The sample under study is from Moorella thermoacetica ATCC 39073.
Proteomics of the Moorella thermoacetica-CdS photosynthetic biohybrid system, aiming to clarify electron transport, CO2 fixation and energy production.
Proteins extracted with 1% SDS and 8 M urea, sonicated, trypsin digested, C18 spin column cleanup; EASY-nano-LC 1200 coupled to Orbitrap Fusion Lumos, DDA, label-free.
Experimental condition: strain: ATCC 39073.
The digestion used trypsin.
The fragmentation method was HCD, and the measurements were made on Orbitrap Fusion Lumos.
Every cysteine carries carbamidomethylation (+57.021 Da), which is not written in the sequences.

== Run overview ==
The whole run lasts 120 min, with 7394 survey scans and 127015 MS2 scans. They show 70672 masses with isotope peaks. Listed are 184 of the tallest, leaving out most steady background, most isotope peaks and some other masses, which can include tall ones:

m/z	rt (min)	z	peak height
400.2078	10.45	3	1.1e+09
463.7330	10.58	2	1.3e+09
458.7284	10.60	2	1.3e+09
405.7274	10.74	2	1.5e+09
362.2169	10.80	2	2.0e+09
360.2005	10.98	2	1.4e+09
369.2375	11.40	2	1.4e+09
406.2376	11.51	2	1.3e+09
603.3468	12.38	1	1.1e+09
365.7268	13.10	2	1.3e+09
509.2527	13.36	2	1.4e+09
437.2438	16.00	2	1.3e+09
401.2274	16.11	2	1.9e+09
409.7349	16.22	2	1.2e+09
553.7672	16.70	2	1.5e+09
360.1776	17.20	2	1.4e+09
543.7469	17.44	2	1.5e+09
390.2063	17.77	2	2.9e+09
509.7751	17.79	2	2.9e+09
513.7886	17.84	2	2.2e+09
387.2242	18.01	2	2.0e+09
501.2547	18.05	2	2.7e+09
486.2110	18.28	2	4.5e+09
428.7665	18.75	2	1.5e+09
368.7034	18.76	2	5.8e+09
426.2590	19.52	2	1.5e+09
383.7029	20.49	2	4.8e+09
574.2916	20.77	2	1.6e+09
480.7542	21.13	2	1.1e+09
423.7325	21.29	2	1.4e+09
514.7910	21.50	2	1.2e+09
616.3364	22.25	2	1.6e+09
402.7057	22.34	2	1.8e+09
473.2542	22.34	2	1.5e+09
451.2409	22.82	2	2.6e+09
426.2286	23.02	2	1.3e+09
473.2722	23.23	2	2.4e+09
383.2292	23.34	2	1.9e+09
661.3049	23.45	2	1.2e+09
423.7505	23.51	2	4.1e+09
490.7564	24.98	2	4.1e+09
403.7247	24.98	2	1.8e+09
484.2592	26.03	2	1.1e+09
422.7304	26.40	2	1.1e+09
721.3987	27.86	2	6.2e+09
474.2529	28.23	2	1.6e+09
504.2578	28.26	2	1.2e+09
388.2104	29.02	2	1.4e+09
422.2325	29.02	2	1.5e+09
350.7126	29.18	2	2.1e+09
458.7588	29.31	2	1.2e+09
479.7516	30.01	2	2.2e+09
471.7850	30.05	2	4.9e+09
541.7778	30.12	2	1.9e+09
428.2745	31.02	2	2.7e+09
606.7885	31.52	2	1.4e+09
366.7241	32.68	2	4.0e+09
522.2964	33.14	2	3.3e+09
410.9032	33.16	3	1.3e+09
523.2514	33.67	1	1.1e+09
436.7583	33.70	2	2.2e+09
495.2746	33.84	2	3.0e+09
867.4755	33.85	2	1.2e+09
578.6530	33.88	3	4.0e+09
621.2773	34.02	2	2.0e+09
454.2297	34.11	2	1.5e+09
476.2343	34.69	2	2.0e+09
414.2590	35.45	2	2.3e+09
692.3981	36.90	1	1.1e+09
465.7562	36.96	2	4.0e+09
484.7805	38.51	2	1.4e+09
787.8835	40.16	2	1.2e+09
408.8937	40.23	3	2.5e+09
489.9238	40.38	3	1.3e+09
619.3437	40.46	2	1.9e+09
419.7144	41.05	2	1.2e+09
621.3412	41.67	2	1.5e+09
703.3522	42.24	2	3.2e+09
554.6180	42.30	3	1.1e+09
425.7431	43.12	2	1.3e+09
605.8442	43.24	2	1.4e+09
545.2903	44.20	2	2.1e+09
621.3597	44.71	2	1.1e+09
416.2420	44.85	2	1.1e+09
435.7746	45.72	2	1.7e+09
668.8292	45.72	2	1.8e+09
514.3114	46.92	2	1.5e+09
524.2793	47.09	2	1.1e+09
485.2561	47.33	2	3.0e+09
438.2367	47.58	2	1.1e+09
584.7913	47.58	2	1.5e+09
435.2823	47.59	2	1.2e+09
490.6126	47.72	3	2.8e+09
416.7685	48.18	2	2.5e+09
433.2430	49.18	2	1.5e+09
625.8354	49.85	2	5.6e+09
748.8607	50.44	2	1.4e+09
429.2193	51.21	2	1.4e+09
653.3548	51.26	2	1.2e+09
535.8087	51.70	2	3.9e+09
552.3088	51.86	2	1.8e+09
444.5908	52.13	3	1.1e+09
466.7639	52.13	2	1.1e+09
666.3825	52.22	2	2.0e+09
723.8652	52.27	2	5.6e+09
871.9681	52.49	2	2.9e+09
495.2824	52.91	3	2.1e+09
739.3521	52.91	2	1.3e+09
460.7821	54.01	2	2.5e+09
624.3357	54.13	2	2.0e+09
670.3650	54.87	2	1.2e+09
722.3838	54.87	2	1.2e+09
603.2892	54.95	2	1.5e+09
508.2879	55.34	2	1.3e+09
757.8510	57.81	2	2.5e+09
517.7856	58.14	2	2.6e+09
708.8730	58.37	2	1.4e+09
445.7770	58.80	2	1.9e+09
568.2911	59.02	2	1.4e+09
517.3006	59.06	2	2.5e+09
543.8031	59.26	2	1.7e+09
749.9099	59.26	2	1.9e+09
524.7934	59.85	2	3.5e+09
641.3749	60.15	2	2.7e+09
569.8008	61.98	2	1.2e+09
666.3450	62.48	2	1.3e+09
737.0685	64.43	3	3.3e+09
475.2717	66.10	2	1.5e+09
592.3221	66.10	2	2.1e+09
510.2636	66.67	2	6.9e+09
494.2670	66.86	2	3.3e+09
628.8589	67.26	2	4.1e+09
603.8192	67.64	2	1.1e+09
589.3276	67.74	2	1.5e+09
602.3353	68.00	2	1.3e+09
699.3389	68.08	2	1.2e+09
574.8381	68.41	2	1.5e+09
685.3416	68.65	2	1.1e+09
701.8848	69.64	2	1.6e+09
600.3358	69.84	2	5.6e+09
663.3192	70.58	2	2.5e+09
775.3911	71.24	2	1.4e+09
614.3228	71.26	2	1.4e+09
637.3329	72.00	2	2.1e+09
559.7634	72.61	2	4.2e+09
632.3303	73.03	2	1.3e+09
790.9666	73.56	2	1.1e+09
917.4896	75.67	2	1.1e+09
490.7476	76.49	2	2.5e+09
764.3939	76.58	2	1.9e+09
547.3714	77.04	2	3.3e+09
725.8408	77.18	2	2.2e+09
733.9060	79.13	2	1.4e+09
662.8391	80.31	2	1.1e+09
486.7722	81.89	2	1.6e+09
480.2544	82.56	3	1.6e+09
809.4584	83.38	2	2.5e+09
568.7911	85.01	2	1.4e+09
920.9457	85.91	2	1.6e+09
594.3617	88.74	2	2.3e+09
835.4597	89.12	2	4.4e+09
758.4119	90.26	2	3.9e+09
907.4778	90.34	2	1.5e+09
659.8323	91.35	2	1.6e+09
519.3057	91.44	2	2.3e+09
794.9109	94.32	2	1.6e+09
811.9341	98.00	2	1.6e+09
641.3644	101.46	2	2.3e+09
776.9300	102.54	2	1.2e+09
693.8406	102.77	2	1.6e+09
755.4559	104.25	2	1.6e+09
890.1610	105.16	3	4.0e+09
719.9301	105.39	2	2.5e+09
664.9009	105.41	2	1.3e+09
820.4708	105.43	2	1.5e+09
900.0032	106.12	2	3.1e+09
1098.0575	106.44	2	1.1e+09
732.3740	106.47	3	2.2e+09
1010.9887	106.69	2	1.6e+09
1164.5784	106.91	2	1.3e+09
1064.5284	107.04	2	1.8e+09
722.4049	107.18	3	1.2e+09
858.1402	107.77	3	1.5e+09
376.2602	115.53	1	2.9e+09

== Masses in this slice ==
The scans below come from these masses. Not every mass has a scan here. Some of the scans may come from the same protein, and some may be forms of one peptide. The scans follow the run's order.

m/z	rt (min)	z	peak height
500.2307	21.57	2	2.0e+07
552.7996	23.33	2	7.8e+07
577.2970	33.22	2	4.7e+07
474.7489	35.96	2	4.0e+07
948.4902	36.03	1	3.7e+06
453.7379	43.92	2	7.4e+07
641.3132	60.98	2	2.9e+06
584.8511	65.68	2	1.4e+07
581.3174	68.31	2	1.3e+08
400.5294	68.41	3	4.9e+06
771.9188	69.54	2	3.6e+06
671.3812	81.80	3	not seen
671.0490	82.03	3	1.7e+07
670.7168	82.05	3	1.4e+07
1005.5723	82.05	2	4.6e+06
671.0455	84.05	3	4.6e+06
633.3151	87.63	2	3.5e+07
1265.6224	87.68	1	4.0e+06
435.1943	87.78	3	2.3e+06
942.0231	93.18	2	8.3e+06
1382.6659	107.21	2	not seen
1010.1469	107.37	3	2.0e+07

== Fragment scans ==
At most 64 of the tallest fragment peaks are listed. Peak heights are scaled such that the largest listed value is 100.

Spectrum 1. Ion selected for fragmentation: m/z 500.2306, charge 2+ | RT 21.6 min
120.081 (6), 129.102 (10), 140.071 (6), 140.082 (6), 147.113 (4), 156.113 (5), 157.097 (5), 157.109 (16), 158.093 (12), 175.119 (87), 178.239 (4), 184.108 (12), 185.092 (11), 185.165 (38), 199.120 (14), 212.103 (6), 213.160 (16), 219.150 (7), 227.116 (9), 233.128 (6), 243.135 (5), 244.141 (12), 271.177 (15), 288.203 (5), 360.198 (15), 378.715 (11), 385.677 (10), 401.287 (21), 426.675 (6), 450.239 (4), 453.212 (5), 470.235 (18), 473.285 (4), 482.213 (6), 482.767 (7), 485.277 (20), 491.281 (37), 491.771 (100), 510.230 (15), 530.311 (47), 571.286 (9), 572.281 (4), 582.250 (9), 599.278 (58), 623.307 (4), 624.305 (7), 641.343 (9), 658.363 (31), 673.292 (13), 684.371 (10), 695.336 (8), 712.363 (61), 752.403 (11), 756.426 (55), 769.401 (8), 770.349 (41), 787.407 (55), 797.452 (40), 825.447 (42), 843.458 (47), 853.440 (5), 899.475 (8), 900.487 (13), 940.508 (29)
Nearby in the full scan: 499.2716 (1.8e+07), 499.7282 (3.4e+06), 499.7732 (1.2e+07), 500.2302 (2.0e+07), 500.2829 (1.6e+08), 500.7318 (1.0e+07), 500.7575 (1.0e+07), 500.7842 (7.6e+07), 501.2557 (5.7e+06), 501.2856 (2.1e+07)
Peaks accounted for: y1 at 175.12 | y3 at 453.21 | y4 at 510.23 | y5 at 673.29 | y6 at 770.35 | y6++ at 385.68 | y1-H2O at 157.11 | y1-NH3 at 158.09 | b2-H2O at 212.10
Possible sequences:
#1 QTPYGYDR (0.99)
Likely interfering peptide: RSPEELIR, 2+, precursor 500.28. Ions: b2 at 244.14 | y2 at 288.20 | y3 at 401.29 | b4 at 470.24 | b5 at 599.28 | b6 at 712.36 | y6 at 756.43 | b7 at 825.45 | y7 at 843.46

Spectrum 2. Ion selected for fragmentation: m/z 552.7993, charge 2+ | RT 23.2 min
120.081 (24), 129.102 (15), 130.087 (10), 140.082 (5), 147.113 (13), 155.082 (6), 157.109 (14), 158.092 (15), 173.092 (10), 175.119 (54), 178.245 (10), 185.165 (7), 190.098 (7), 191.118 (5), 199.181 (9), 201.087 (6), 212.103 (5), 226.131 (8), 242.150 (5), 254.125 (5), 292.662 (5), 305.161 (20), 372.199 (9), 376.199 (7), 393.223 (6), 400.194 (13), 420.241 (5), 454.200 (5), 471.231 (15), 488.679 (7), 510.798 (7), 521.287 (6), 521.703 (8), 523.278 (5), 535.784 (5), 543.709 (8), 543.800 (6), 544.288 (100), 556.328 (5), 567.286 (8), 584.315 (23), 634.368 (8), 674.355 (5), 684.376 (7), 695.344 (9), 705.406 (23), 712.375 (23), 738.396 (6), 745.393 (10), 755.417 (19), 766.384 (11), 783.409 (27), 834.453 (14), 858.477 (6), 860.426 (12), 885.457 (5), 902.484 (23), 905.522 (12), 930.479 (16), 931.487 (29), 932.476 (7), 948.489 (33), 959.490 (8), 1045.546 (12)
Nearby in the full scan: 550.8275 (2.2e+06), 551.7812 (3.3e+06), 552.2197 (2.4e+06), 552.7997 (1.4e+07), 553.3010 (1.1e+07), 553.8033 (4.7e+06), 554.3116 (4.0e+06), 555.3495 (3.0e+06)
Peaks accounted for: y1 at 175.12 | y3 at 393.22 | y4 at 521.29 | y5 at 634.37 | y6 at 705.41 | y7 at 834.45 | y8 at 948.49 | b3 at 400.19 | b4 at 471.23 | b5 at 584.32 | b5++ at 292.66 | b6 at 712.38 | b7 at 783.41 | b8 at 930.48 | y1-H2O at 157.11 | y1-NH3 at 158.09 | y2-NH3 at 305.16 | y3-NH3 at 376.20 | b2-NH3 at 254.13 | b4-NH3 at 454.20 | b5-NH3 at 567.29 | b6-NH3 at 695.34 | b7-NH3 at 766.38 | a3 at 372.20 | a6 at 684.38 | a7 at 755.42 | a8 at 902.48 | precursor-H2O++ at 543.80 | precursor-NH3++ at 544.29 | int. EA-CO at 173.09 | int. EA at 201.09 | int. LQ at 242.15 | imm(F) at 120.08
Possible sequences:
#1 RNEALQAFR (0.99)

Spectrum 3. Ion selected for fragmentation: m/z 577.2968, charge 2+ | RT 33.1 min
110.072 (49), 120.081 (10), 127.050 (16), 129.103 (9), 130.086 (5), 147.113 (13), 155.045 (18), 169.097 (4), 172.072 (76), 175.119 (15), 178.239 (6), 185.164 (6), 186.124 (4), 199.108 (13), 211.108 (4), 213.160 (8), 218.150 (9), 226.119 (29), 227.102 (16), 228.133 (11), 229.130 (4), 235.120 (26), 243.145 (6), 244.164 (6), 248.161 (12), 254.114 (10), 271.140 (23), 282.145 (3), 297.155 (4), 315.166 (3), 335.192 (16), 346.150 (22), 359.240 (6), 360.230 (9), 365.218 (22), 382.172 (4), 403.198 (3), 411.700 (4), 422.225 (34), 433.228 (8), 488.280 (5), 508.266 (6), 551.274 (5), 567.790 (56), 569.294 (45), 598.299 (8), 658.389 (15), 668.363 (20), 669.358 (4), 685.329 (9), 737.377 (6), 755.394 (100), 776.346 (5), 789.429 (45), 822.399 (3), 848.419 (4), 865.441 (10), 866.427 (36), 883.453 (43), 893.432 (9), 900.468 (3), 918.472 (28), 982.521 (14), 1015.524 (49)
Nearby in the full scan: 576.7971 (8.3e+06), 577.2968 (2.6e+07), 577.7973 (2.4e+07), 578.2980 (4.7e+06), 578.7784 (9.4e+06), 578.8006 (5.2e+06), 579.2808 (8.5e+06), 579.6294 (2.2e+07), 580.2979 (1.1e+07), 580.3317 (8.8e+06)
Peaks accounted for: y1 at 147.11 | y2 at 248.16 | y3 at 335.19 | y4 at 422.23 | y5 at 569.29 | y6 at 668.36 | y7 at 755.39 | y8 at 883.45 | y9 at 982.52 | b2 at 172.07 | b3 at 271.14 | y1-H2O at 129.10 | y1-NH3 at 130.09 | y7-H2O at 737.38 | y8-H2O at 865.44 | y8-NH3 at 866.43 | y8-H2O++ at 433.23 | b2-NH3 at 155.05 | b3-NH3 at 254.11 | b4-NH3 at 382.17 | a3 at 243.15 | int. VQ at 228.13 | int. VQS-H2O at 297.16 | int. VQS at 315.17 | imm(F) at 120.08
Possible sequences:
#1 GNVQSVFSSTK (0.99)
Likely interfering peptide: HPEMGIEIAR, 2+, precursor 576.80. Ions: y1 at 175.12 | b2 at 235.12 | y3 at 359.24 | y4 at 488.28 | y6 at 658.39 | y7 at 789.43 | y8 at 918.47 | y9 at 1015.52

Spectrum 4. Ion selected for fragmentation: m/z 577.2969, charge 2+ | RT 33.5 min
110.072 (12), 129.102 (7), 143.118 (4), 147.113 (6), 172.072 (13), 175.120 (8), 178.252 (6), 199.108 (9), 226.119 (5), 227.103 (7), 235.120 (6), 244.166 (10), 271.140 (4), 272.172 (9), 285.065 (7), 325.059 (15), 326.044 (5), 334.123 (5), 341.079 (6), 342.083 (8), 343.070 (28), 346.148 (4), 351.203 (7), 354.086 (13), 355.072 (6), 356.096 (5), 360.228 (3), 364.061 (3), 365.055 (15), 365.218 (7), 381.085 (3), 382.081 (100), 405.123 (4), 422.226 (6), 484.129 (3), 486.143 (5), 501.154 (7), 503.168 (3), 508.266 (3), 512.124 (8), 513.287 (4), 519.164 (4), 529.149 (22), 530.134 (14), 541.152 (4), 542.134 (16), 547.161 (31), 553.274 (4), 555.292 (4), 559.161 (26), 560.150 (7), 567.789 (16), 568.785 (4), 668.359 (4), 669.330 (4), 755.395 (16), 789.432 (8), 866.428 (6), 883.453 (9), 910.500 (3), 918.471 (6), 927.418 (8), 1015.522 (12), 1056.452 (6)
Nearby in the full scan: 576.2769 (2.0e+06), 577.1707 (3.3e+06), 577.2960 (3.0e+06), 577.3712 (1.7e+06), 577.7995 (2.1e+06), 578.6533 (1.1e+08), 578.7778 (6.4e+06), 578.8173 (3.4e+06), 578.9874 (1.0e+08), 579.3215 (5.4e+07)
Same precursor as scan 3 and at about the same time. Recurring here: scan 3's b2, b3, y1, y4, y6, y7 and y8.
Peaks accounted for: y1 at 147.11 | y4 at 422.23 | y6 at 668.36 | y7 at 755.40 | y8 at 883.45 | b2 at 172.07 | b3 at 271.14 | y1-H2O at 129.10 | y8-NH3 at 866.43 | precursor-NH3++ at 568.79
Possible sequences:
#1 GNVQSVFSSTK (0.90)

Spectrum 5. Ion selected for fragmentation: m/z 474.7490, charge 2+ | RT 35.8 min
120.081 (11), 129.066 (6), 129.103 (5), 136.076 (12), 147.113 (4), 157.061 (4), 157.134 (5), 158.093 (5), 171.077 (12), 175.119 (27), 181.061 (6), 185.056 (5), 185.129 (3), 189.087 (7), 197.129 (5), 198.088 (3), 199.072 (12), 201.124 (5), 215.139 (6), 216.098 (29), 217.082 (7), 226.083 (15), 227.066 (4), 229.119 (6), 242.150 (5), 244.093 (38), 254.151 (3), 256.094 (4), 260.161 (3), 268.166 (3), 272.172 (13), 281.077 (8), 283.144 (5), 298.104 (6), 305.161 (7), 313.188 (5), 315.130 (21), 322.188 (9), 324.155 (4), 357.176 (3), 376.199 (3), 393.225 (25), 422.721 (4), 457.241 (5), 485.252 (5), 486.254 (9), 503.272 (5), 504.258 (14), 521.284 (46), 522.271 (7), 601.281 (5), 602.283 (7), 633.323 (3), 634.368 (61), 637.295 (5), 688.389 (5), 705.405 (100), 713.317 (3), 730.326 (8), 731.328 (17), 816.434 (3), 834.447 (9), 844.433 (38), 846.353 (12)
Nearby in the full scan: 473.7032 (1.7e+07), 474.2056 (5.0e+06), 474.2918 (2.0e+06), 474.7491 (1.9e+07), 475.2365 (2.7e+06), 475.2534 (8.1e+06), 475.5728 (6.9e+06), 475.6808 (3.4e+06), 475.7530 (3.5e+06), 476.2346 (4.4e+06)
Compared with scan 2, this peptide measures about 156.10 Da lighter. Recurring here: scan 2's y1, y3, y4, y5, y6 and y7. Shifted by that mass: that scan's b3 to 244.09 (b2 here), b4 to 315.13 (b3 here).
Peaks accounted for: y1 at 175.12 | y2 at 322.19 | y3 at 393.23 | y4 at 521.28 | y5 at 634.37 | y6 at 705.41 | y7 at 834.45 | b2 at 244.09 | b3 at 315.13 | y1-NH3 at 158.09 | y2-NH3 at 305.16 | y3-NH3 at 376.20 | y4-H2O at 503.27 | y4-NH3 at 504.26 | y7-H2O at 816.43 | b2-H2O at 226.08 | b2-NH3 at 227.07 | b3-NH3 at 298.10 | a2 at 216.10 | int. AL-CO at 157.13 | int. AL at 185.13 | int. LQ at 242.15 | int. ALQ at 313.19 | imm(F) at 120.08
Possible sequences:
#1 NEALQAFR (0.99)

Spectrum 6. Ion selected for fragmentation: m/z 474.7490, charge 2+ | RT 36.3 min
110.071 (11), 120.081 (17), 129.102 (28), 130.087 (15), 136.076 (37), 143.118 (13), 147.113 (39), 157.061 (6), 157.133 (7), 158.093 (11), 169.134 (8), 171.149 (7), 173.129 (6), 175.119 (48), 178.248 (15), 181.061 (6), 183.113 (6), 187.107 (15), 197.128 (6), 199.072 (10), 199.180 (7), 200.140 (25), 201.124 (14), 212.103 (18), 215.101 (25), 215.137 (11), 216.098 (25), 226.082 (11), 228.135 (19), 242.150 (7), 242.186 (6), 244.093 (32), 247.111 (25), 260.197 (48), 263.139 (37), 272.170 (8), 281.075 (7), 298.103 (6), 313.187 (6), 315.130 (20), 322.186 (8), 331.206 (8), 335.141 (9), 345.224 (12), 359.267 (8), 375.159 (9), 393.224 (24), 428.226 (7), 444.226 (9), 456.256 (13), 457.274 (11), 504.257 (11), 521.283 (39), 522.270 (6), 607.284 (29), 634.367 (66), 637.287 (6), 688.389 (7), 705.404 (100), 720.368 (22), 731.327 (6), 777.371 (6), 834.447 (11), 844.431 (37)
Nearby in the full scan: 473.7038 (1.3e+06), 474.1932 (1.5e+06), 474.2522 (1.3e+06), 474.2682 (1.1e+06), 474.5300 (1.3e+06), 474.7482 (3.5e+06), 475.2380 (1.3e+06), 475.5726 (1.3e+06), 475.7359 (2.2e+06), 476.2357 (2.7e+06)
Same precursor as scan 5 and at about the same time. Recurring here: scan 5's b3, y1, y2, y3, y4, y5, y6 and y7.
Peaks accounted for: y1 at 175.12 | y2 at 322.19 | y3 at 393.22 | y4 at 521.28 | y5 at 634.37 | y6 at 705.40 | y7 at 834.45 | b2 at 244.09 | b3 at 315.13 | y1-NH3 at 158.09 | y4-NH3 at 504.26 | b2-H2O at 226.08 | b3-NH3 at 298.10 | a2 at 216.10 | int. ALQ at 313.19 | imm(F) at 120.08
Possible sequences:
#1 NEALQAFR (0.99)

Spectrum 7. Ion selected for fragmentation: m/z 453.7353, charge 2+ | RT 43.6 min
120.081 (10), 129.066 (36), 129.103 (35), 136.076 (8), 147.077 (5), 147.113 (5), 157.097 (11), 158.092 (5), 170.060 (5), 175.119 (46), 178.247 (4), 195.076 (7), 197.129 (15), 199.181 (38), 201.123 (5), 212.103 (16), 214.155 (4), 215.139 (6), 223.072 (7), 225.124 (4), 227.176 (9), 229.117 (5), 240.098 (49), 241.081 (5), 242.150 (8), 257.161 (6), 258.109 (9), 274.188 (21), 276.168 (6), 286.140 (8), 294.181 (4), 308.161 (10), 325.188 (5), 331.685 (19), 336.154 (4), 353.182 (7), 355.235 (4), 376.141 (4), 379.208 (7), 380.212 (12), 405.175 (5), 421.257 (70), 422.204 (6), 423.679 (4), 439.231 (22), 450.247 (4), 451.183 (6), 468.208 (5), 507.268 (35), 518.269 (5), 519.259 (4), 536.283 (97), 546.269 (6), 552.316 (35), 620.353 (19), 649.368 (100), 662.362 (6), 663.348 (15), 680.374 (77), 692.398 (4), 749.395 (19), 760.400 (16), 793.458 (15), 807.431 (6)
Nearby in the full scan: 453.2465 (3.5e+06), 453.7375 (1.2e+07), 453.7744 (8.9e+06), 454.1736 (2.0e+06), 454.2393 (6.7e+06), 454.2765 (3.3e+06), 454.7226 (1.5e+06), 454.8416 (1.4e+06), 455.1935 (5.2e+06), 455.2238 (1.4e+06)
Peaks accounted for: y1 at 175.12 | y2 at 274.19 | y3 at 421.26 | y4 at 536.28 | y5 at 649.37 | y5++ at 325.19 | b2 at 258.11 | y1-NH3 at 158.09 | y2-NH3 at 257.16 | y4-H2O at 518.27 | y4-NH3 at 519.26 | y6-NH3 at 760.40 | y6-H2O++ at 380.21 | b2-H2O at 240.10 | b2-NH3 at 241.08 | b3-H2O at 353.18 | b4-H2O at 468.21 | int. LD-CO at 201.12 | int. QL-CO at 214.16 | int. LD at 229.12 | int. QL at 242.15 | imm(F) at 120.08
Possible sequences:
#1 EQLDFVR (0.90)
Likely interfering peptide: GVEIGAGFR, 2+, precursor 453.25. Ions: b2 at 157.10 | b3 at 286.14 | y3 at 379.21 | y4 at 450.25 | y5 at 507.27 | y6 at 620.35 | y7 at 749.40

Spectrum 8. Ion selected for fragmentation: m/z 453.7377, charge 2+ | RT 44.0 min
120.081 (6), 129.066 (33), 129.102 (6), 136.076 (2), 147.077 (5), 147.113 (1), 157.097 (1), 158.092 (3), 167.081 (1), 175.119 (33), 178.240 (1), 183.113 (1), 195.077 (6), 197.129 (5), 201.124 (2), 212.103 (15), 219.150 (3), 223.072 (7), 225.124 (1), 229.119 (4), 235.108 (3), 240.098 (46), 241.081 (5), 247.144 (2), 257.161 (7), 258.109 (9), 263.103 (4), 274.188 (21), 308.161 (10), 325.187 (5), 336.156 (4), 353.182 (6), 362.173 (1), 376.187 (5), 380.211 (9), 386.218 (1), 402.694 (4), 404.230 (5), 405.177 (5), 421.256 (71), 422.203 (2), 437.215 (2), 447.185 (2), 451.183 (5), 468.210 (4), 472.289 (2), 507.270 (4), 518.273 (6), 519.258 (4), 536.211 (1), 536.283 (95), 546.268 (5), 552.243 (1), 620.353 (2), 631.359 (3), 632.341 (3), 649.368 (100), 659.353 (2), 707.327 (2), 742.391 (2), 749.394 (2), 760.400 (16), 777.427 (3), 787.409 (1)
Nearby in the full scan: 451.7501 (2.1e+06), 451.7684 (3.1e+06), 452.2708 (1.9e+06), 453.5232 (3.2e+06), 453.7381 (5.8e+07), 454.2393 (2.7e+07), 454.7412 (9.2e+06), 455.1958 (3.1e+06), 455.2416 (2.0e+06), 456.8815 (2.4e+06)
The same precursor as scan 7 and at about the same time. Recurring here: that scan's b2, y1, y2, y3, y4, y5 and y5++.
Peaks accounted for: y1 at 175.12 | y2 at 274.19 | y3 at 421.26 | y4 at 536.28 | y5 at 649.37 | y5++ at 325.19 | y6 at 777.43 | b2 at 258.11 | y1-NH3 at 158.09 | y2-NH3 at 257.16 | y3-NH3 at 404.23 | y4-H2O at 518.27 | y4-NH3 at 519.26 | y5-H2O at 631.36 | y5-NH3 at 632.34 | y6-NH3 at 760.40 | y6-H2O++ at 380.21 | b2-H2O at 240.10 | b2-NH3 at 241.08 | b3-H2O at 353.18 | b4-H2O at 468.21 | int. LD-CO at 201.12 | int. FV-CO at 219.15 | int. LD at 229.12 | int. DF-CO at 235.11 | int. FV at 247.14 | int. DF at 263.10 | int. DFV at 362.17 | int. LDF at 376.19 | imm(F) at 120.08
Possible sequences:
#1 EQLDFVR (0.99)

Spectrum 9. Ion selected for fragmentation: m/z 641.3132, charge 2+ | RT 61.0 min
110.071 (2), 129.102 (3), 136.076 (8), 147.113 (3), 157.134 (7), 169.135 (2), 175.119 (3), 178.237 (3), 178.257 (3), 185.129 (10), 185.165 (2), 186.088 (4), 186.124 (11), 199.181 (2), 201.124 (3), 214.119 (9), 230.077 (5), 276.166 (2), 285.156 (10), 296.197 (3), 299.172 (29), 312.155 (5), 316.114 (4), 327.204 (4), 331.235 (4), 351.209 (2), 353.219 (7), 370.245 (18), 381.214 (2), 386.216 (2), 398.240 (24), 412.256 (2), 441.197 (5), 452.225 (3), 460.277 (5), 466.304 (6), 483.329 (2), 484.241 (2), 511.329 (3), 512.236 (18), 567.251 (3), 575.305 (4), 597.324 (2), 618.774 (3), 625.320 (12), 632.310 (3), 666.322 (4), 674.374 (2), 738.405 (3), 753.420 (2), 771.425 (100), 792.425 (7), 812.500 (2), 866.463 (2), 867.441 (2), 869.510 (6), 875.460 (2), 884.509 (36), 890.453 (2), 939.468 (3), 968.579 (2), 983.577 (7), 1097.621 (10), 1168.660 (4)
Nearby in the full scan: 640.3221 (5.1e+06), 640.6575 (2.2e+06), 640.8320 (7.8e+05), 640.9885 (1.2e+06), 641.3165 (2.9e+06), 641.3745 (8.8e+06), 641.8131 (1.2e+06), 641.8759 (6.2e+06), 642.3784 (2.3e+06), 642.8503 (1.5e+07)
Peaks accounted for: y1 at 147.11 | y3 at 331.24 | y8 at 792.43 | y9 at 939.47 | b2 at 230.08 | y1-H2O at 129.10 | y9-CH4SO at 875.46 | precursor-H2O++ at 632.31
Possible sequences:
#1 DNIM[Oxidation]GEFGAAIK (0.90)
Likely interfering peptide: IANVIPVDEAIK, 2+, precursor 641.37. Ions: b2 at 185.13 | b3 at 299.17 | b4 at 398.24 | y4 at 460.28 | b5 at 511.33 | y5 at 575.31 | y6 at 674.37 | y7 at 771.43 | y8 at 884.51 | y9 at 983.58 | y10 at 1097.62 | y11 at 1168.66

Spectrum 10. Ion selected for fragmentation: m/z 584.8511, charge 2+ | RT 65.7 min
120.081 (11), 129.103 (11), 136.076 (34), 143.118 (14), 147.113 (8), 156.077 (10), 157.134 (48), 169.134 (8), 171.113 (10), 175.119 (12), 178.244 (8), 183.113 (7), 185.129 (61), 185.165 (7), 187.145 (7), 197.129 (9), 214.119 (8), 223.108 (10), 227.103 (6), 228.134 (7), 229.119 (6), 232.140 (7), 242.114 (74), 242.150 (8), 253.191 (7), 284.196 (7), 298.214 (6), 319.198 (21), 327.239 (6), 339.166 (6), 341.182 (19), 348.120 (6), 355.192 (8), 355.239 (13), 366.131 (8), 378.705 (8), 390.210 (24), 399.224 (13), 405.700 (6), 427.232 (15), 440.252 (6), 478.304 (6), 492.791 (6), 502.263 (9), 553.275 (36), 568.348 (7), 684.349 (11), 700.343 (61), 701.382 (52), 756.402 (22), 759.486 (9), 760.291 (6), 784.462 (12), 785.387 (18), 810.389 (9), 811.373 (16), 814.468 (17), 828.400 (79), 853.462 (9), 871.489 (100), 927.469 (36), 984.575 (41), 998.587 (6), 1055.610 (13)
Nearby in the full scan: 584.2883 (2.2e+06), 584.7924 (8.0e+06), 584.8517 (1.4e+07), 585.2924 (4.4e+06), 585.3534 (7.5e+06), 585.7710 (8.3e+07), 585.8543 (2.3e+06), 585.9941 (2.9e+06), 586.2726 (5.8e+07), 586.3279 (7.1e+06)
Peaks accounted for: y1 at 147.11 | y3 at 319.20 | y7 at 701.38 | y8 at 814.47 | y9 at 871.49 | y10 at 984.58 | y10++ at 492.79 | y11 at 1055.61 | b2 at 185.13 | b3 at 298.21 | b4 at 355.24 | y1-H2O at 129.10 | y6-H2O at 568.35 | y8-NH3++ at 399.22 | a2 at 157.13 | a4 at 327.24 | int. ALG at 242.15 | int. LGI at 284.20 | int. PGITA at 440.25
Possible sequences:
#1 LALGIDPGITAK (0.99)

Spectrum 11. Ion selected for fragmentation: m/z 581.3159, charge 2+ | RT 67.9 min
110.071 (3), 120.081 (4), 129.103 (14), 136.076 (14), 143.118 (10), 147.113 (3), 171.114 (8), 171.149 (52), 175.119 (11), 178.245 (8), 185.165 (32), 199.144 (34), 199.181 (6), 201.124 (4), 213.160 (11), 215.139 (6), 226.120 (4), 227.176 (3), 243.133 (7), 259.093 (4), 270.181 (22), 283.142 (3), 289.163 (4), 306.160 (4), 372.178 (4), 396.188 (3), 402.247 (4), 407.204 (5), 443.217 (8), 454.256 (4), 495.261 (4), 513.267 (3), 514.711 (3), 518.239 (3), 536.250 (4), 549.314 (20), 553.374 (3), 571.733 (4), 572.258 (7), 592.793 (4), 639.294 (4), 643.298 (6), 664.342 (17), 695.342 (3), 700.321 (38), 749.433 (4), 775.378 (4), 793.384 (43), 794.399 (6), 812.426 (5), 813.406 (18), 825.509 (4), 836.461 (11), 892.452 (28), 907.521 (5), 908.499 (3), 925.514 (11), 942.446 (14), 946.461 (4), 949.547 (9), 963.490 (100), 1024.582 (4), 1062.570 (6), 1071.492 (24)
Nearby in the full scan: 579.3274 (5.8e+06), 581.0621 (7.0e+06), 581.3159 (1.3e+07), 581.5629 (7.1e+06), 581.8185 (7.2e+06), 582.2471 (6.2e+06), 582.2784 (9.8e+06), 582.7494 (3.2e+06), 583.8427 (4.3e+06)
Peaks accounted for: y1 at 175.12 | y2 at 289.16 | y3 at 402.25 | y4 at 549.31 | y5 at 664.34 | y6 at 793.38 | y7 at 892.45 | y8 at 963.49 | b2 at 199.14 | b3 at 270.18 | y6-H2O at 775.38 | y8-NH3 at 946.46 | a2 at 171.15 | int. VA-CO at 143.12 | int. VA at 171.11 | imm(F) at 120.08
Possible sequences:
#1 VVAVEDFINR (0.99)
Likely interfering peptide: VLGNKPASGTVIIEELGAEHMR, 4+, precursor 581.06. Ions: b2 at 213.16 | y2 at 306.16 | y3 at 443.22 | y4 at 572.26 | y5 at 643.30 | y6 at 700.32 | y7 at 813.41 | b10 at 925.51 | y8 at 942.45 | b11 at 1024.58 | y9 at 1071.49

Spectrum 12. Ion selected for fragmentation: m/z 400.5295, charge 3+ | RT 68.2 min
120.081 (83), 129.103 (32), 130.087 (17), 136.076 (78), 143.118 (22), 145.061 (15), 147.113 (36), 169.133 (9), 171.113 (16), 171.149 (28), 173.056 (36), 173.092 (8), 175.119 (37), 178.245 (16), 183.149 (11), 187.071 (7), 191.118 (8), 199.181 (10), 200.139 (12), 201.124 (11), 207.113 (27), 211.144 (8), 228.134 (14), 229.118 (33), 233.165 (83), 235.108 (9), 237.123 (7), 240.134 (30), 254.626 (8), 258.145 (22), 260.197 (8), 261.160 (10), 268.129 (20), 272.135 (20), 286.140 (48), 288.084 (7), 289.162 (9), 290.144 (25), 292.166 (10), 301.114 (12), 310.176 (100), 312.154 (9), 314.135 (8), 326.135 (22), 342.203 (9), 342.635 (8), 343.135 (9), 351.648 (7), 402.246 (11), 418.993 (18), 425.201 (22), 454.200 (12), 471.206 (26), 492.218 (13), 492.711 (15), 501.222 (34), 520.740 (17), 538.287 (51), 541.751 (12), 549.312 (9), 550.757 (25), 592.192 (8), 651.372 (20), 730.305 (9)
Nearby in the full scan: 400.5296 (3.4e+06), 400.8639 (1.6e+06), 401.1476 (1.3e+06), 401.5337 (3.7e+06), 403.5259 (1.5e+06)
Against scan 11, this peptide measures about 37.95 Da heavier. Recurring here: scan 11's y1, y2, y3 and y4.
Peaks accounted for: y1 at 175.12 | y2 at 289.16 | y3 at 402.25 | y4 at 549.31 | y5++ at 351.65 | y8++ at 501.22 | y9++ at 550.76 | y2-NH3 at 272.14 | y5-NH3++ at 343.14 | y8-H2O++ at 492.22 | y8-NH3++ at 492.71 | y9-H2O++ at 541.75 | a2 at 171.15 | imm(F) at 120.08
Possible sequences:
#1 VVAVEDFINR plus a calcium ion in place of two protons (+37.947 Da), site not determined (0.90)

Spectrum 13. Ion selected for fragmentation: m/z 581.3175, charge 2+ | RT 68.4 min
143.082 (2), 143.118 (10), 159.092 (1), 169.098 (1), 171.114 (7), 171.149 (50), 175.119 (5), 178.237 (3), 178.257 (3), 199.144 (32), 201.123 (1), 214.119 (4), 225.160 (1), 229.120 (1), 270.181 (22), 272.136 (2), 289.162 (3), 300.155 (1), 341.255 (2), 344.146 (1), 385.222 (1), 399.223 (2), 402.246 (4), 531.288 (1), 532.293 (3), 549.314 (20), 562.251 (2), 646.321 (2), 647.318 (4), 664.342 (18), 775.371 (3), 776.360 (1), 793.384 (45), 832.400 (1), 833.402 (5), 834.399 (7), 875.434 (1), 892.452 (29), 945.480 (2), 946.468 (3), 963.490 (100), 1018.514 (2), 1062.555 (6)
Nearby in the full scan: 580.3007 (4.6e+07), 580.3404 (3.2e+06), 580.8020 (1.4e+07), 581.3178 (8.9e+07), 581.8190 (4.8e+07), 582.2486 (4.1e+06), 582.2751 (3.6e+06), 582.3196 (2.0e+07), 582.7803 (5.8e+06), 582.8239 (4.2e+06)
The same precursor as scan 11 and at about the same time. The peaks in common include scan 11's y1, y2, y3, y4, y5, y6, y7 and y8.
Peaks accounted for: y1 at 175.12 | y2 at 289.16 | y3 at 402.25 | y4 at 549.31 | y5 at 664.34 | y6 at 793.38 | y7 at 892.45 | y8 at 963.49 | y9 at 1062.56 | b2 at 199.14 | b3 at 270.18 | y2-NH3 at 272.14 | y3-NH3 at 385.22 | y4-NH3 at 532.29 | y5-NH3 at 647.32 | y6-H2O at 775.37 | y6-NH3 at 776.36 | y7-NH3 at 875.43 | y8-H2O at 945.48 | y8-NH3 at 946.47 | a2 at 171.15 | int. VA-CO at 143.12 | int. VA at 171.11 | int. VE-CO at 201.12 | int. VE at 229.12 | int. AVE at 300.16 | int. VED at 344.15 | int. VAVE at 399.22
Possible sequences:
#1 VVAVEDFINR (0.99)

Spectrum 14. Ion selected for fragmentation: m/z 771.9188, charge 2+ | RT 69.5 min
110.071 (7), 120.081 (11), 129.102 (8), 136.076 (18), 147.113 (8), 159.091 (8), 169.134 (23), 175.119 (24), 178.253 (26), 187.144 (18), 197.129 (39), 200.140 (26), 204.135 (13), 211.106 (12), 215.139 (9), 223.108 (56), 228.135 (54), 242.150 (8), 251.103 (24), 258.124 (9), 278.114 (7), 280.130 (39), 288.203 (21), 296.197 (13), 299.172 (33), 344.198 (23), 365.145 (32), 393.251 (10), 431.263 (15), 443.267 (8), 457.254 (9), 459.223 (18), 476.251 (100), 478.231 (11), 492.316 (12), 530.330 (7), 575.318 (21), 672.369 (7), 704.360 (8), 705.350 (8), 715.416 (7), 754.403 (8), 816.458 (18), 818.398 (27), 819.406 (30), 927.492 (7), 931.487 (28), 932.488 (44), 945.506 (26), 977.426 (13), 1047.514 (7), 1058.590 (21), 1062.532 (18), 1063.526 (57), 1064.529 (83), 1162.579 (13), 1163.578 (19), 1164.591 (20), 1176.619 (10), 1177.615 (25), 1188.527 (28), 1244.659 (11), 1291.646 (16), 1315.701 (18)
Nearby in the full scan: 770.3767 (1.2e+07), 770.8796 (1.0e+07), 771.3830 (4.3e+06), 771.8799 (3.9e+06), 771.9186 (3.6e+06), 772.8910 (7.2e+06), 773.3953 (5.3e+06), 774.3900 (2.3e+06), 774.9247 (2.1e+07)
Peaks accounted for: y1 at 147.11 | y2 at 204.14 | y4 at 431.26 | y5 at 530.33 | y7 at 715.42 | y8 at 816.46 | y9 at 945.51 | y10 at 1058.59 | y11 at 1244.66 | y12 at 1315.70 | b2 at 228.14 | b3 at 299.17 | y1-H2O at 129.10 | y9-H2O at 927.49 | b2-NH3 at 211.11 | a2 at 200.14 | imm(W) at 159.09
Possible sequences:
#1 VQAWLETGQVNIGK (0.99)

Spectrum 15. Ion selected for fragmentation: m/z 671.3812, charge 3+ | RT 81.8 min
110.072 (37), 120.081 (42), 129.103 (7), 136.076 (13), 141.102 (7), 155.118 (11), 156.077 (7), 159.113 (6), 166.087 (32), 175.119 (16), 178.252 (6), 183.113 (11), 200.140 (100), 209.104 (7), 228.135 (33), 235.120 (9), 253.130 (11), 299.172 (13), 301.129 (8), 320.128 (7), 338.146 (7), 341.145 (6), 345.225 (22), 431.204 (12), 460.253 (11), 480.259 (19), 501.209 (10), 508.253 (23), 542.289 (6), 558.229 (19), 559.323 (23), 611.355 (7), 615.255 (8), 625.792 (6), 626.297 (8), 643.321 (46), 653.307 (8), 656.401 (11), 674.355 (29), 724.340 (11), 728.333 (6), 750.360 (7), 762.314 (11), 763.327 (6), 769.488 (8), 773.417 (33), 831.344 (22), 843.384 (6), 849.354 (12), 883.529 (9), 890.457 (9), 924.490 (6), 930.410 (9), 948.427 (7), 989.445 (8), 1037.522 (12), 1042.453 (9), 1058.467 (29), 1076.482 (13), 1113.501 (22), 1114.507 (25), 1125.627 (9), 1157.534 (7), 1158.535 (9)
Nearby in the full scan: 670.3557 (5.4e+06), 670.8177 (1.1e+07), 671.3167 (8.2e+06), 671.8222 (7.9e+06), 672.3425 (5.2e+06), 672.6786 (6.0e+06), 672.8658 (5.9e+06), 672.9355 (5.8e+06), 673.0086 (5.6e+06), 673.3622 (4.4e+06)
Peaks accounted for: y1 at 175.12 | y3 at 345.23 | y4 at 460.25 | y5 at 559.32 | y6 at 674.36 | y7 at 773.42 | b6 at 656.40 | b7 at 769.49 | b8 at 883.53 | b11 at 1125.63 | y5-NH3 at 542.29 | b12-NH3++ at 611.36
Possible sequences:
#1 KLETLALNAGNIVDVN[Deamidated]GLR selected as M+1 (0.60)
#2 anything else (0.40)

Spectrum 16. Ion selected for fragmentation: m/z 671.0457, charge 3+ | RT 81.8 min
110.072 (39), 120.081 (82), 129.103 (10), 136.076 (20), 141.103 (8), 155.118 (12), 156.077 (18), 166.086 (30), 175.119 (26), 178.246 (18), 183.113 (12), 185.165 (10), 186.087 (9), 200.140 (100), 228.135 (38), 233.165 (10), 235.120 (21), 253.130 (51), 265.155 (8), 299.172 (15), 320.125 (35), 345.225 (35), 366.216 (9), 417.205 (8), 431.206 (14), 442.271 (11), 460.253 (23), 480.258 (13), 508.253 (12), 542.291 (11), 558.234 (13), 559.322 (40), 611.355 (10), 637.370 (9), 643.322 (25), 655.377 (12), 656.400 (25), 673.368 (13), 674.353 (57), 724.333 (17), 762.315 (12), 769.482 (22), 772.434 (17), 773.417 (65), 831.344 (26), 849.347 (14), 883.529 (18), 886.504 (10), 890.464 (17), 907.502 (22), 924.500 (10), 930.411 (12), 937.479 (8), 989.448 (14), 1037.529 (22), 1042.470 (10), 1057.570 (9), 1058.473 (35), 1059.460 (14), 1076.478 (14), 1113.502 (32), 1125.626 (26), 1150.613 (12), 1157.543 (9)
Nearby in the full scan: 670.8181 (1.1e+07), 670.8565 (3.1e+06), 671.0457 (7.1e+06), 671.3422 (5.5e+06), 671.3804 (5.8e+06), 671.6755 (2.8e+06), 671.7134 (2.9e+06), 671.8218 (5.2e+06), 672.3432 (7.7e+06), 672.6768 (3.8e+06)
Peaks accounted for: y1 at 175.12 | y3 at 345.23 | y4 at 460.25 | y5 at 559.32 | y6 at 674.35 | y7 at 773.42 | y8 at 886.50 | y10 at 1057.57 | b6 at 656.40 | b7 at 769.48 | b8 at 883.53 | b8++ at 442.27 | b11 at 1125.63 | y5-NH3 at 542.29 | b12-NH3++ at 611.36 | int. ALN at 299.17
Possible sequences:
#1 KLETLALNAGNIVDVN[Deamidated]GLR (0.98)

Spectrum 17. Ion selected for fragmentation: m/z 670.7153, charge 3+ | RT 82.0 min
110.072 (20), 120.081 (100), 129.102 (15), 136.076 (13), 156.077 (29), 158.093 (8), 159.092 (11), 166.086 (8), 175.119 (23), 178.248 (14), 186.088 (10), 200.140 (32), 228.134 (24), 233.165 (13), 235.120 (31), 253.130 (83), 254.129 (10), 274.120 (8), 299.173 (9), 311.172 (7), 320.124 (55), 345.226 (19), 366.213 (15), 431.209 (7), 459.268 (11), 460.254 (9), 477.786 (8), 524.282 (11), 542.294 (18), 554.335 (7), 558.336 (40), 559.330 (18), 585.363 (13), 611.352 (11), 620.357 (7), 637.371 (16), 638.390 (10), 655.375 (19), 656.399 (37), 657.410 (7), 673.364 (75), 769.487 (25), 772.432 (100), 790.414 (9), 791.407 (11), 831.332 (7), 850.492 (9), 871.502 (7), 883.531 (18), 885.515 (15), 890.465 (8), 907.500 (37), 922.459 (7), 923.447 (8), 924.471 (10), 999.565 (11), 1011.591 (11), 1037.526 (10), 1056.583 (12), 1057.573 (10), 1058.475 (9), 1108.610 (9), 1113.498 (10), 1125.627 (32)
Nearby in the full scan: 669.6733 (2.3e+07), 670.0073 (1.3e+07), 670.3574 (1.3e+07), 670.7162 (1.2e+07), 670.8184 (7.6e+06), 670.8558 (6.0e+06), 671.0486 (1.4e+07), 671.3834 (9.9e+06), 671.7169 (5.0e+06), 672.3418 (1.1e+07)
Relative to scan 16, the neutral mass is about 0.99 Da lighter. Shared peaks include that scan's b6, b7, b8, b11, y1 and y3. Moved by the same mass: scan 16's y4 to 459.27, y5 to 558.34, y6 to 673.36, y7 to 772.43, y8 to 885.52.
Peaks accounted for: y1 at 175.12 | y3 at 345.23 | y4 at 459.27 | y5 at 558.34 | y6 at 673.36 | y7 at 772.43 | y8 at 885.52 | y9 at 999.57 | y10 at 1056.58 | b5 at 585.36 | b6 at 656.40 | b7 at 769.49 | b8 at 883.53 | b9++ at 477.79 | b10 at 1011.59 | b11 at 1125.63 | y1-NH3 at 158.09 | b6-H2O at 638.39 | b11-NH3 at 1108.61 | b12-NH3++ at 611.35 | int. ALN at 299.17
Possible sequences:
#1 KLETLALNAGNIVDVNGLR (0.99)

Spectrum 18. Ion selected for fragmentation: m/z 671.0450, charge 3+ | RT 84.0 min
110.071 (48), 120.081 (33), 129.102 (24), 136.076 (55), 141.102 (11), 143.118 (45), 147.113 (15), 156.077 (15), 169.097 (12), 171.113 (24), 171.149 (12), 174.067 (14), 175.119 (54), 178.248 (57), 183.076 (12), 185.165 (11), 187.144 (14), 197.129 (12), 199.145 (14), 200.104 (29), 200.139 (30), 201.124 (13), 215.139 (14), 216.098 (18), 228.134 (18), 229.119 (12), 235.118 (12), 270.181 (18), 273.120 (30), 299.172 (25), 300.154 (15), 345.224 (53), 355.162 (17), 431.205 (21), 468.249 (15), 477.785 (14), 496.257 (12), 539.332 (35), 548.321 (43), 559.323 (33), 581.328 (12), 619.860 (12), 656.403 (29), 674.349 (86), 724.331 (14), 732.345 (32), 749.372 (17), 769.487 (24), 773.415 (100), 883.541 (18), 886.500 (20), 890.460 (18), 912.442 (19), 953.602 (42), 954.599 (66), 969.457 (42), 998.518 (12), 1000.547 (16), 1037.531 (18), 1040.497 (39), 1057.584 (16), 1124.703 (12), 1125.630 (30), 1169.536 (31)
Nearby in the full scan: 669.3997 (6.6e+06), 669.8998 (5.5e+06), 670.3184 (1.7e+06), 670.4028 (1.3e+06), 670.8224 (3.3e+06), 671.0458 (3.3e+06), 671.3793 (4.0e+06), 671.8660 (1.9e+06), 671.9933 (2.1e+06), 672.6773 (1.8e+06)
The same precursor as scan 16, but 2 min later. Shared peaks include scan 16's b7, b11, y1, y3, y5, y6, y7 and y8.
Peaks accounted for: y1 at 175.12 | y3 at 345.22 | y5 at 559.32 | y6 at 674.35 | y7 at 773.42 | y8 at 886.50 | y9 at 1000.55 | b6 at 656.40 | b7 at 769.49 | b9++ at 477.79 | b11 at 1125.63 | b12++ at 619.86 | int. ALN at 299.17
Possible sequences:
#1 KLETLALNAGNIVDVN[Deamidated]GLR (0.98)

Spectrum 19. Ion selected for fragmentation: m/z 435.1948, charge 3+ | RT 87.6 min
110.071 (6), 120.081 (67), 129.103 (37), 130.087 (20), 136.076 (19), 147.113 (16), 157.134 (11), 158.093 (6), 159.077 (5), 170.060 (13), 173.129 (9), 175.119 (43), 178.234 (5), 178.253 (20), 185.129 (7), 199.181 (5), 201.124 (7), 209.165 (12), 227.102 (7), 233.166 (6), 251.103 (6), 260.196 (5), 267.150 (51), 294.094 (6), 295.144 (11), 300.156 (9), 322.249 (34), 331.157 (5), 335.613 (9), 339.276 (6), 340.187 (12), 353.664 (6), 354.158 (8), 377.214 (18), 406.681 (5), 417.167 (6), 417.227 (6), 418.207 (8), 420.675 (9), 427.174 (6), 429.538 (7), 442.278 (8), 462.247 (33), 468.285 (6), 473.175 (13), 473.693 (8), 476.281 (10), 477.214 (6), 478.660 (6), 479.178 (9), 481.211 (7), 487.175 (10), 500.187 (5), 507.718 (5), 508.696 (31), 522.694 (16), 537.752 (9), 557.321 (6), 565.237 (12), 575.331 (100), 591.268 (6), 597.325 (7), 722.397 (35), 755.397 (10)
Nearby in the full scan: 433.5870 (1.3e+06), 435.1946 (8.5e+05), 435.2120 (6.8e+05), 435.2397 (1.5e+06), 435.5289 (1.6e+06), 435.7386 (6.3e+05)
Peaks accounted for: y1 at 147.11 | y2 at 260.20 | y9++ at 481.21 | y10++ at 537.75 | y1-H2O at 129.10 | y1-NH3 at 130.09 | y8-H2O++ at 406.68 | imm(F) at 120.08
Possible sequences:
#1 DNIMGEFGAAIK plus a calcium ion in place of two protons (+37.947 Da), site not determined (0.40)
#2 anything else (0.60)

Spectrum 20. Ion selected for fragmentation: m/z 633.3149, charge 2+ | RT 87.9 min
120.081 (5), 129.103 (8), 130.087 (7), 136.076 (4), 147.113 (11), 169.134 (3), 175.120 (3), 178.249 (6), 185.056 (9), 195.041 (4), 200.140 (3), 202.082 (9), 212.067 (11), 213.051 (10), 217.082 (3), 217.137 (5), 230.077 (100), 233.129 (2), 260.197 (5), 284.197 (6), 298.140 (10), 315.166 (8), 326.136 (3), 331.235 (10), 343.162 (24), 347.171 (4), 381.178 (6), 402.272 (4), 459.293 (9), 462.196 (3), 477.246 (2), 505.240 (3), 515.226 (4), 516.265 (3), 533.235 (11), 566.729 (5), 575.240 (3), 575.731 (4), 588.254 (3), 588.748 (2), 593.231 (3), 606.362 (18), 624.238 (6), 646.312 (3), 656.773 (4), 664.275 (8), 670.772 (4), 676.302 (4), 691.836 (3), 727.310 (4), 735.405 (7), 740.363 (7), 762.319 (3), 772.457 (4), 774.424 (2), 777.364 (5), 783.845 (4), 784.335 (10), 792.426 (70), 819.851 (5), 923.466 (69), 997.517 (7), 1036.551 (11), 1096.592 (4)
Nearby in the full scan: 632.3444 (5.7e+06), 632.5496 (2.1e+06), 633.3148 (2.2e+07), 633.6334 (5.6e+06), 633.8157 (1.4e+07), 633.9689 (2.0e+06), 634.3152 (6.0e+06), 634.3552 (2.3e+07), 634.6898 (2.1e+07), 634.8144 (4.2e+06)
Relative to scan 9, this peptide measures about 16.00 Da lighter. Shared peaks include scan 9's b2, y1, y3 and y8. Moved by the same mass: that scan's y9 to 923.47.
Peaks accounted for: y1 at 147.11 | y2 at 260.20 | y3 at 331.24 | y4 at 402.27 | y5 at 459.29 | y6 at 606.36 | y7 at 735.41 | y8 at 792.43 | y9 at 923.47 | y10 at 1036.55 | b2 at 230.08 | b3 at 343.16 | y1-H2O at 129.10 | y1-NH3 at 130.09 | b2-H2O at 212.07 | b2-NH3 at 213.05 | b3-NH3 at 326.14 | a2 at 202.08 | a3 at 315.17 | int. FGAA at 347.17 | imm(F) at 120.08
Possible sequences:
#1 DNIMGEFGAAIK (0.99)

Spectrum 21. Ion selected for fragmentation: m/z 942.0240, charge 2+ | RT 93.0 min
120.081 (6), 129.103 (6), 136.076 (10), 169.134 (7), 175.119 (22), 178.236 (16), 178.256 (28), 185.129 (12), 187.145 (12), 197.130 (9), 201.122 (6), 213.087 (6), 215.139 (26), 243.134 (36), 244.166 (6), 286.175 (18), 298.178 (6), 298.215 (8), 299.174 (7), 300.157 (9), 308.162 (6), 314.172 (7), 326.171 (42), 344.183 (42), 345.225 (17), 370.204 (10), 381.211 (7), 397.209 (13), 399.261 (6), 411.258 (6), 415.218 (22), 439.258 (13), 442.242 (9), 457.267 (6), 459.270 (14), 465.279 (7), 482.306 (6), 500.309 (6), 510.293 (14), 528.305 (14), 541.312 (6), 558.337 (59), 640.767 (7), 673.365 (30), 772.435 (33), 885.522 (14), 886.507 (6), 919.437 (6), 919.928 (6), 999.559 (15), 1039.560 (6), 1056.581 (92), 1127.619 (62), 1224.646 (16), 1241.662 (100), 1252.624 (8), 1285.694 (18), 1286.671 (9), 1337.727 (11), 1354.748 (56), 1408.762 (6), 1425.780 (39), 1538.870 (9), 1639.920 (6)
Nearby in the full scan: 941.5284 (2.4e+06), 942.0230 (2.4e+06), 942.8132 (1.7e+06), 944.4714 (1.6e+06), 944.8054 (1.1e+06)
Peaks accounted for: y1 at 175.12 | y3 at 345.23 | y4 at 459.27 | y5 at 558.34 | y6 at 673.37 | y7 at 772.44 | y8 at 885.52 | y9 at 999.56 | y10 at 1056.58 | y11 at 1127.62 | y12 at 1241.66 | y13 at 1354.75 | y14 at 1425.78 | y15 at 1538.87 | y16 at 1639.92 | b2 at 243.13 | b3 at 344.18 | b4 at 457.27 | b5 at 528.31 | y4-NH3 at 442.24 | y5-NH3 at 541.31 | y10-NH3 at 1039.56 | y12-NH3 at 1224.65 | y13-NH3 at 1337.73 | y14-NH3 at 1408.76 | b3-H2O at 326.17 | b4-H2O at 439.26 | b5-H2O at 510.29 | a2 at 215.14 | a5 at 500.31 | int. LA at 185.13 | int. TLA at 286.18 | int. LAL at 298.22 | int. ALN at 299.17 | int. VDV at 314.17 | int. TLAL at 399.26 | int. ETLA at 415.22
Possible sequences:
#1 LETLALNAGNIVDVNGLR selected as M+1 (0.99)

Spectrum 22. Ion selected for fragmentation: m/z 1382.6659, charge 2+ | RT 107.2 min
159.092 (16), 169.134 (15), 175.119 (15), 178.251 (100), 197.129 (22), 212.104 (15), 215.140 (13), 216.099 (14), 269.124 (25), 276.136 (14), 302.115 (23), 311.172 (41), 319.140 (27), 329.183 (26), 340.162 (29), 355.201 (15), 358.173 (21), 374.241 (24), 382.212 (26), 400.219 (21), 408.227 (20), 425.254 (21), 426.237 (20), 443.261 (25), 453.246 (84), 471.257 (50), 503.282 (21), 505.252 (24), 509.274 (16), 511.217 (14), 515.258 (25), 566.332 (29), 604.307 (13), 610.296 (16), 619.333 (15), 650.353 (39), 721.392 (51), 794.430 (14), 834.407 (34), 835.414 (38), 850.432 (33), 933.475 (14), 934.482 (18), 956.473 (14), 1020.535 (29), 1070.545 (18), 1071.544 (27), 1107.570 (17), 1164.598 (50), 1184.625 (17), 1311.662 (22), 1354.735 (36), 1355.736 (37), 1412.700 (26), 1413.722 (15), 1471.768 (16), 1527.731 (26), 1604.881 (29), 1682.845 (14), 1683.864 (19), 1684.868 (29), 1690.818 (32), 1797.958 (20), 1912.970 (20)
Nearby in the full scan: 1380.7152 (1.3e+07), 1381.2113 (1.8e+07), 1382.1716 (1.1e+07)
Peaks accounted for: y3 at 374.24 | y4 at 503.28 | y5 at 650.35 | y6 at 721.39 | y7 at 850.43 | y9 at 1020.54 | y10 at 1107.57 | y11 at 1164.60 | y12 at 1311.66 | y13 at 1412.70 | y14 at 1527.73 | y15 at 1690.82 | b5 at 358.17 | b6 at 471.26 | b5-H2O at 340.16 | b6-H2O at 453.25 | b7-H2O at 566.33 | b11-H2O at 956.47 | a6 at 443.26 | int. GGT at 216.10 | int. GGTL at 329.18
Possible sequences:
#1 AAGGTLISSSEVYDTFGSGLEAFENIK selected as M+1 (0.90)

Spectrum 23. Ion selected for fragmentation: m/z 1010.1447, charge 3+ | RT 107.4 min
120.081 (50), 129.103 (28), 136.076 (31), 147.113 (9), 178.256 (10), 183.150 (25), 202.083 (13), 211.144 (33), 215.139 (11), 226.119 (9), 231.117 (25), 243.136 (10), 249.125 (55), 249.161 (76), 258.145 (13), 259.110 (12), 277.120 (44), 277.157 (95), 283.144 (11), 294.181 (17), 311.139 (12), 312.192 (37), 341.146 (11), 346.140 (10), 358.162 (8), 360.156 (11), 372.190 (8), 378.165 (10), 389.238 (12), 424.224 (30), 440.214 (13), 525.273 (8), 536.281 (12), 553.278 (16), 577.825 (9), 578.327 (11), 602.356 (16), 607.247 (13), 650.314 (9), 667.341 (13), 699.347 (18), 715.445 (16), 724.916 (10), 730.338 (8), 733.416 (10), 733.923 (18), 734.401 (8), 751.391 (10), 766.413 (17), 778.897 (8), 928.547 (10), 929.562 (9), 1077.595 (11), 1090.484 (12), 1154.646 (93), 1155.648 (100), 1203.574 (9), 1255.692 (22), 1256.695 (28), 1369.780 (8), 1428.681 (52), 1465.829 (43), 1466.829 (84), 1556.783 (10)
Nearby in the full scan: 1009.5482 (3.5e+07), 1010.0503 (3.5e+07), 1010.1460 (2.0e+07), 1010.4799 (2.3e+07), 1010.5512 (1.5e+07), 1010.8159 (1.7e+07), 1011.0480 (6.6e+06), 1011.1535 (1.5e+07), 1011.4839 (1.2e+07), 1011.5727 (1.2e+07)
Peaks accounted for: y1 at 147.11 | y4 at 536.28 | y5 at 699.35 | y8 at 1090.48 | y9 at 1203.57 | y11 at 1428.68 | y12 at 1556.78 | y12++ at 778.90 | b2 at 277.12 | y1-H2O at 129.10 | y2-NH3 at 258.15 | y3-NH3 at 372.19 | b2-H2O at 259.11 | b3-H2O at 346.14 | b5-H2O at 607.25 | a2 at 249.13 | int. DEL at 358.16 | int. FTE-H2O at 360.16 | int. FTE at 378.17 | int. PQLFED at 730.34 | imm(F) at 120.08 | imm(Y) at 136.08
Possible sequences:
#1 EFSNFDELFTEIKPQLFEDYFNQK (0.90)
Likely interfering peptide: LYFEPLTPENVLNVLEK, 2+, precursor 1009.55. Ions: b2 at 277.16 | y3 at 389.24 | b3 at 424.22 | y5 at 602.36 | y8 at 928.55 | y10 at 1154.65 | y11 at 1255.69 | y13 at 1465.83

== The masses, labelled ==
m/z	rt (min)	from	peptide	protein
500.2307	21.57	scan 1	QTPYGYDR	AAA+ ATPase domain-containing protein (Q2RKS3)
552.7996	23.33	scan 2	RNEALQAFR	AAA+ ATPase domain-containing protein (Q2RKS3)
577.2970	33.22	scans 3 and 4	GNVQSVFSSTK	AAA+ ATPase domain-containing protein (Q2RKS3)
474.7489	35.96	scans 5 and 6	NEALQAFR	AAA+ ATPase domain-containing protein (Q2RKS3)
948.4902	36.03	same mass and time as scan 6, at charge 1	NEALQAFR	AAA+ ATPase domain-containing protein (Q2RKS3)
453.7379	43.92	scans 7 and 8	EQLDFVR	AAA+ ATPase domain-containing protein (Q2RKS3)
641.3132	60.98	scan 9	DNIM[Oxidation]GEFGAAIK	AAA+ ATPase domain-containing protein (Q2RKS3)
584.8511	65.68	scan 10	LALGIDPGITAK	AAA+ ATPase domain-containing protein (Q2RKS3)
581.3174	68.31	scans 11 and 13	VVAVEDFINR	AAA+ ATPase domain-containing protein (Q2RKS3)
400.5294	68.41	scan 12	VVAVEDFINR with a calcium ion in place of two protons (+37.947 Da) (unlocalised)	AAA+ ATPase domain-containing protein (Q2RKS3)
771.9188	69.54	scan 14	VQAWLETGQVNIGK	AAA+ ATPase domain-containing protein (Q2RKS3)
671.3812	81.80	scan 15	KLETLALNAGNIVDVN[Deamidated]GLR selected as M+1 (uncertain)	AAA+ ATPase domain-containing protein (Q2RKS3), if the peptide is right
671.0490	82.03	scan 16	KLETLALNAGNIVDVN[Deamidated]GLR	AAA+ ATPase domain-containing protein (Q2RKS3)
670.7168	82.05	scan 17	KLETLALNAGNIVDVNGLR	AAA+ ATPase domain-containing protein (Q2RKS3)
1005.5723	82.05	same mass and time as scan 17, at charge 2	KLETLALNAGNIVDVNGLR	AAA+ ATPase domain-containing protein (Q2RKS3)
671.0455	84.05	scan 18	KLETLALNAGNIVDVN[Deamidated]GLR	AAA+ ATPase domain-containing protein (Q2RKS3)
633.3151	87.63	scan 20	DNIMGEFGAAIK	AAA+ ATPase domain-containing protein (Q2RKS3)
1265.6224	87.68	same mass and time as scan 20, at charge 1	DNIMGEFGAAIK	AAA+ ATPase domain-containing protein (Q2RKS3)
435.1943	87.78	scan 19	DNIMGEFGAAIK, carrying a calcium ion in place of two protons (+37.947 Da) at an undetermined site (only a guess)	AAA+ ATPase domain-containing protein (Q2RKS3), if the peptide is right
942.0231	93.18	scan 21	LETLALNAGNIVDVNGLR selected as M+1	AAA+ ATPase domain-containing protein (Q2RKS3)
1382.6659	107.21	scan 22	AAGGTLISSSEVYDTFGSGLEAFENIK selected as M+1	AAA+ ATPase domain-containing protein (Q2RKS3)
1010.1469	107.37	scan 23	EFSNFDELFTEIKPQLFEDYFNQK	AAA+ ATPase domain-containing protein (Q2RKS3)

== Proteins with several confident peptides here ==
- Scans 1, 2, 3, 4, 5, 6, 7, 8, 9, 10, 11, 12, 13, 14, 16, 17, 18, 20, 21, 22 and 23: 13 peptides of AAA+ ATPase domain-containing protein (Moth_0638, Q2RKS3). These scans cover residues 597-610, 622-645, 659-670, 676-686, 723-732, 735-742, 762-788, 806-817, 824-832, 840-846 and 848-866 of its 1203 residues. Scans 15 and 19 may belong here too.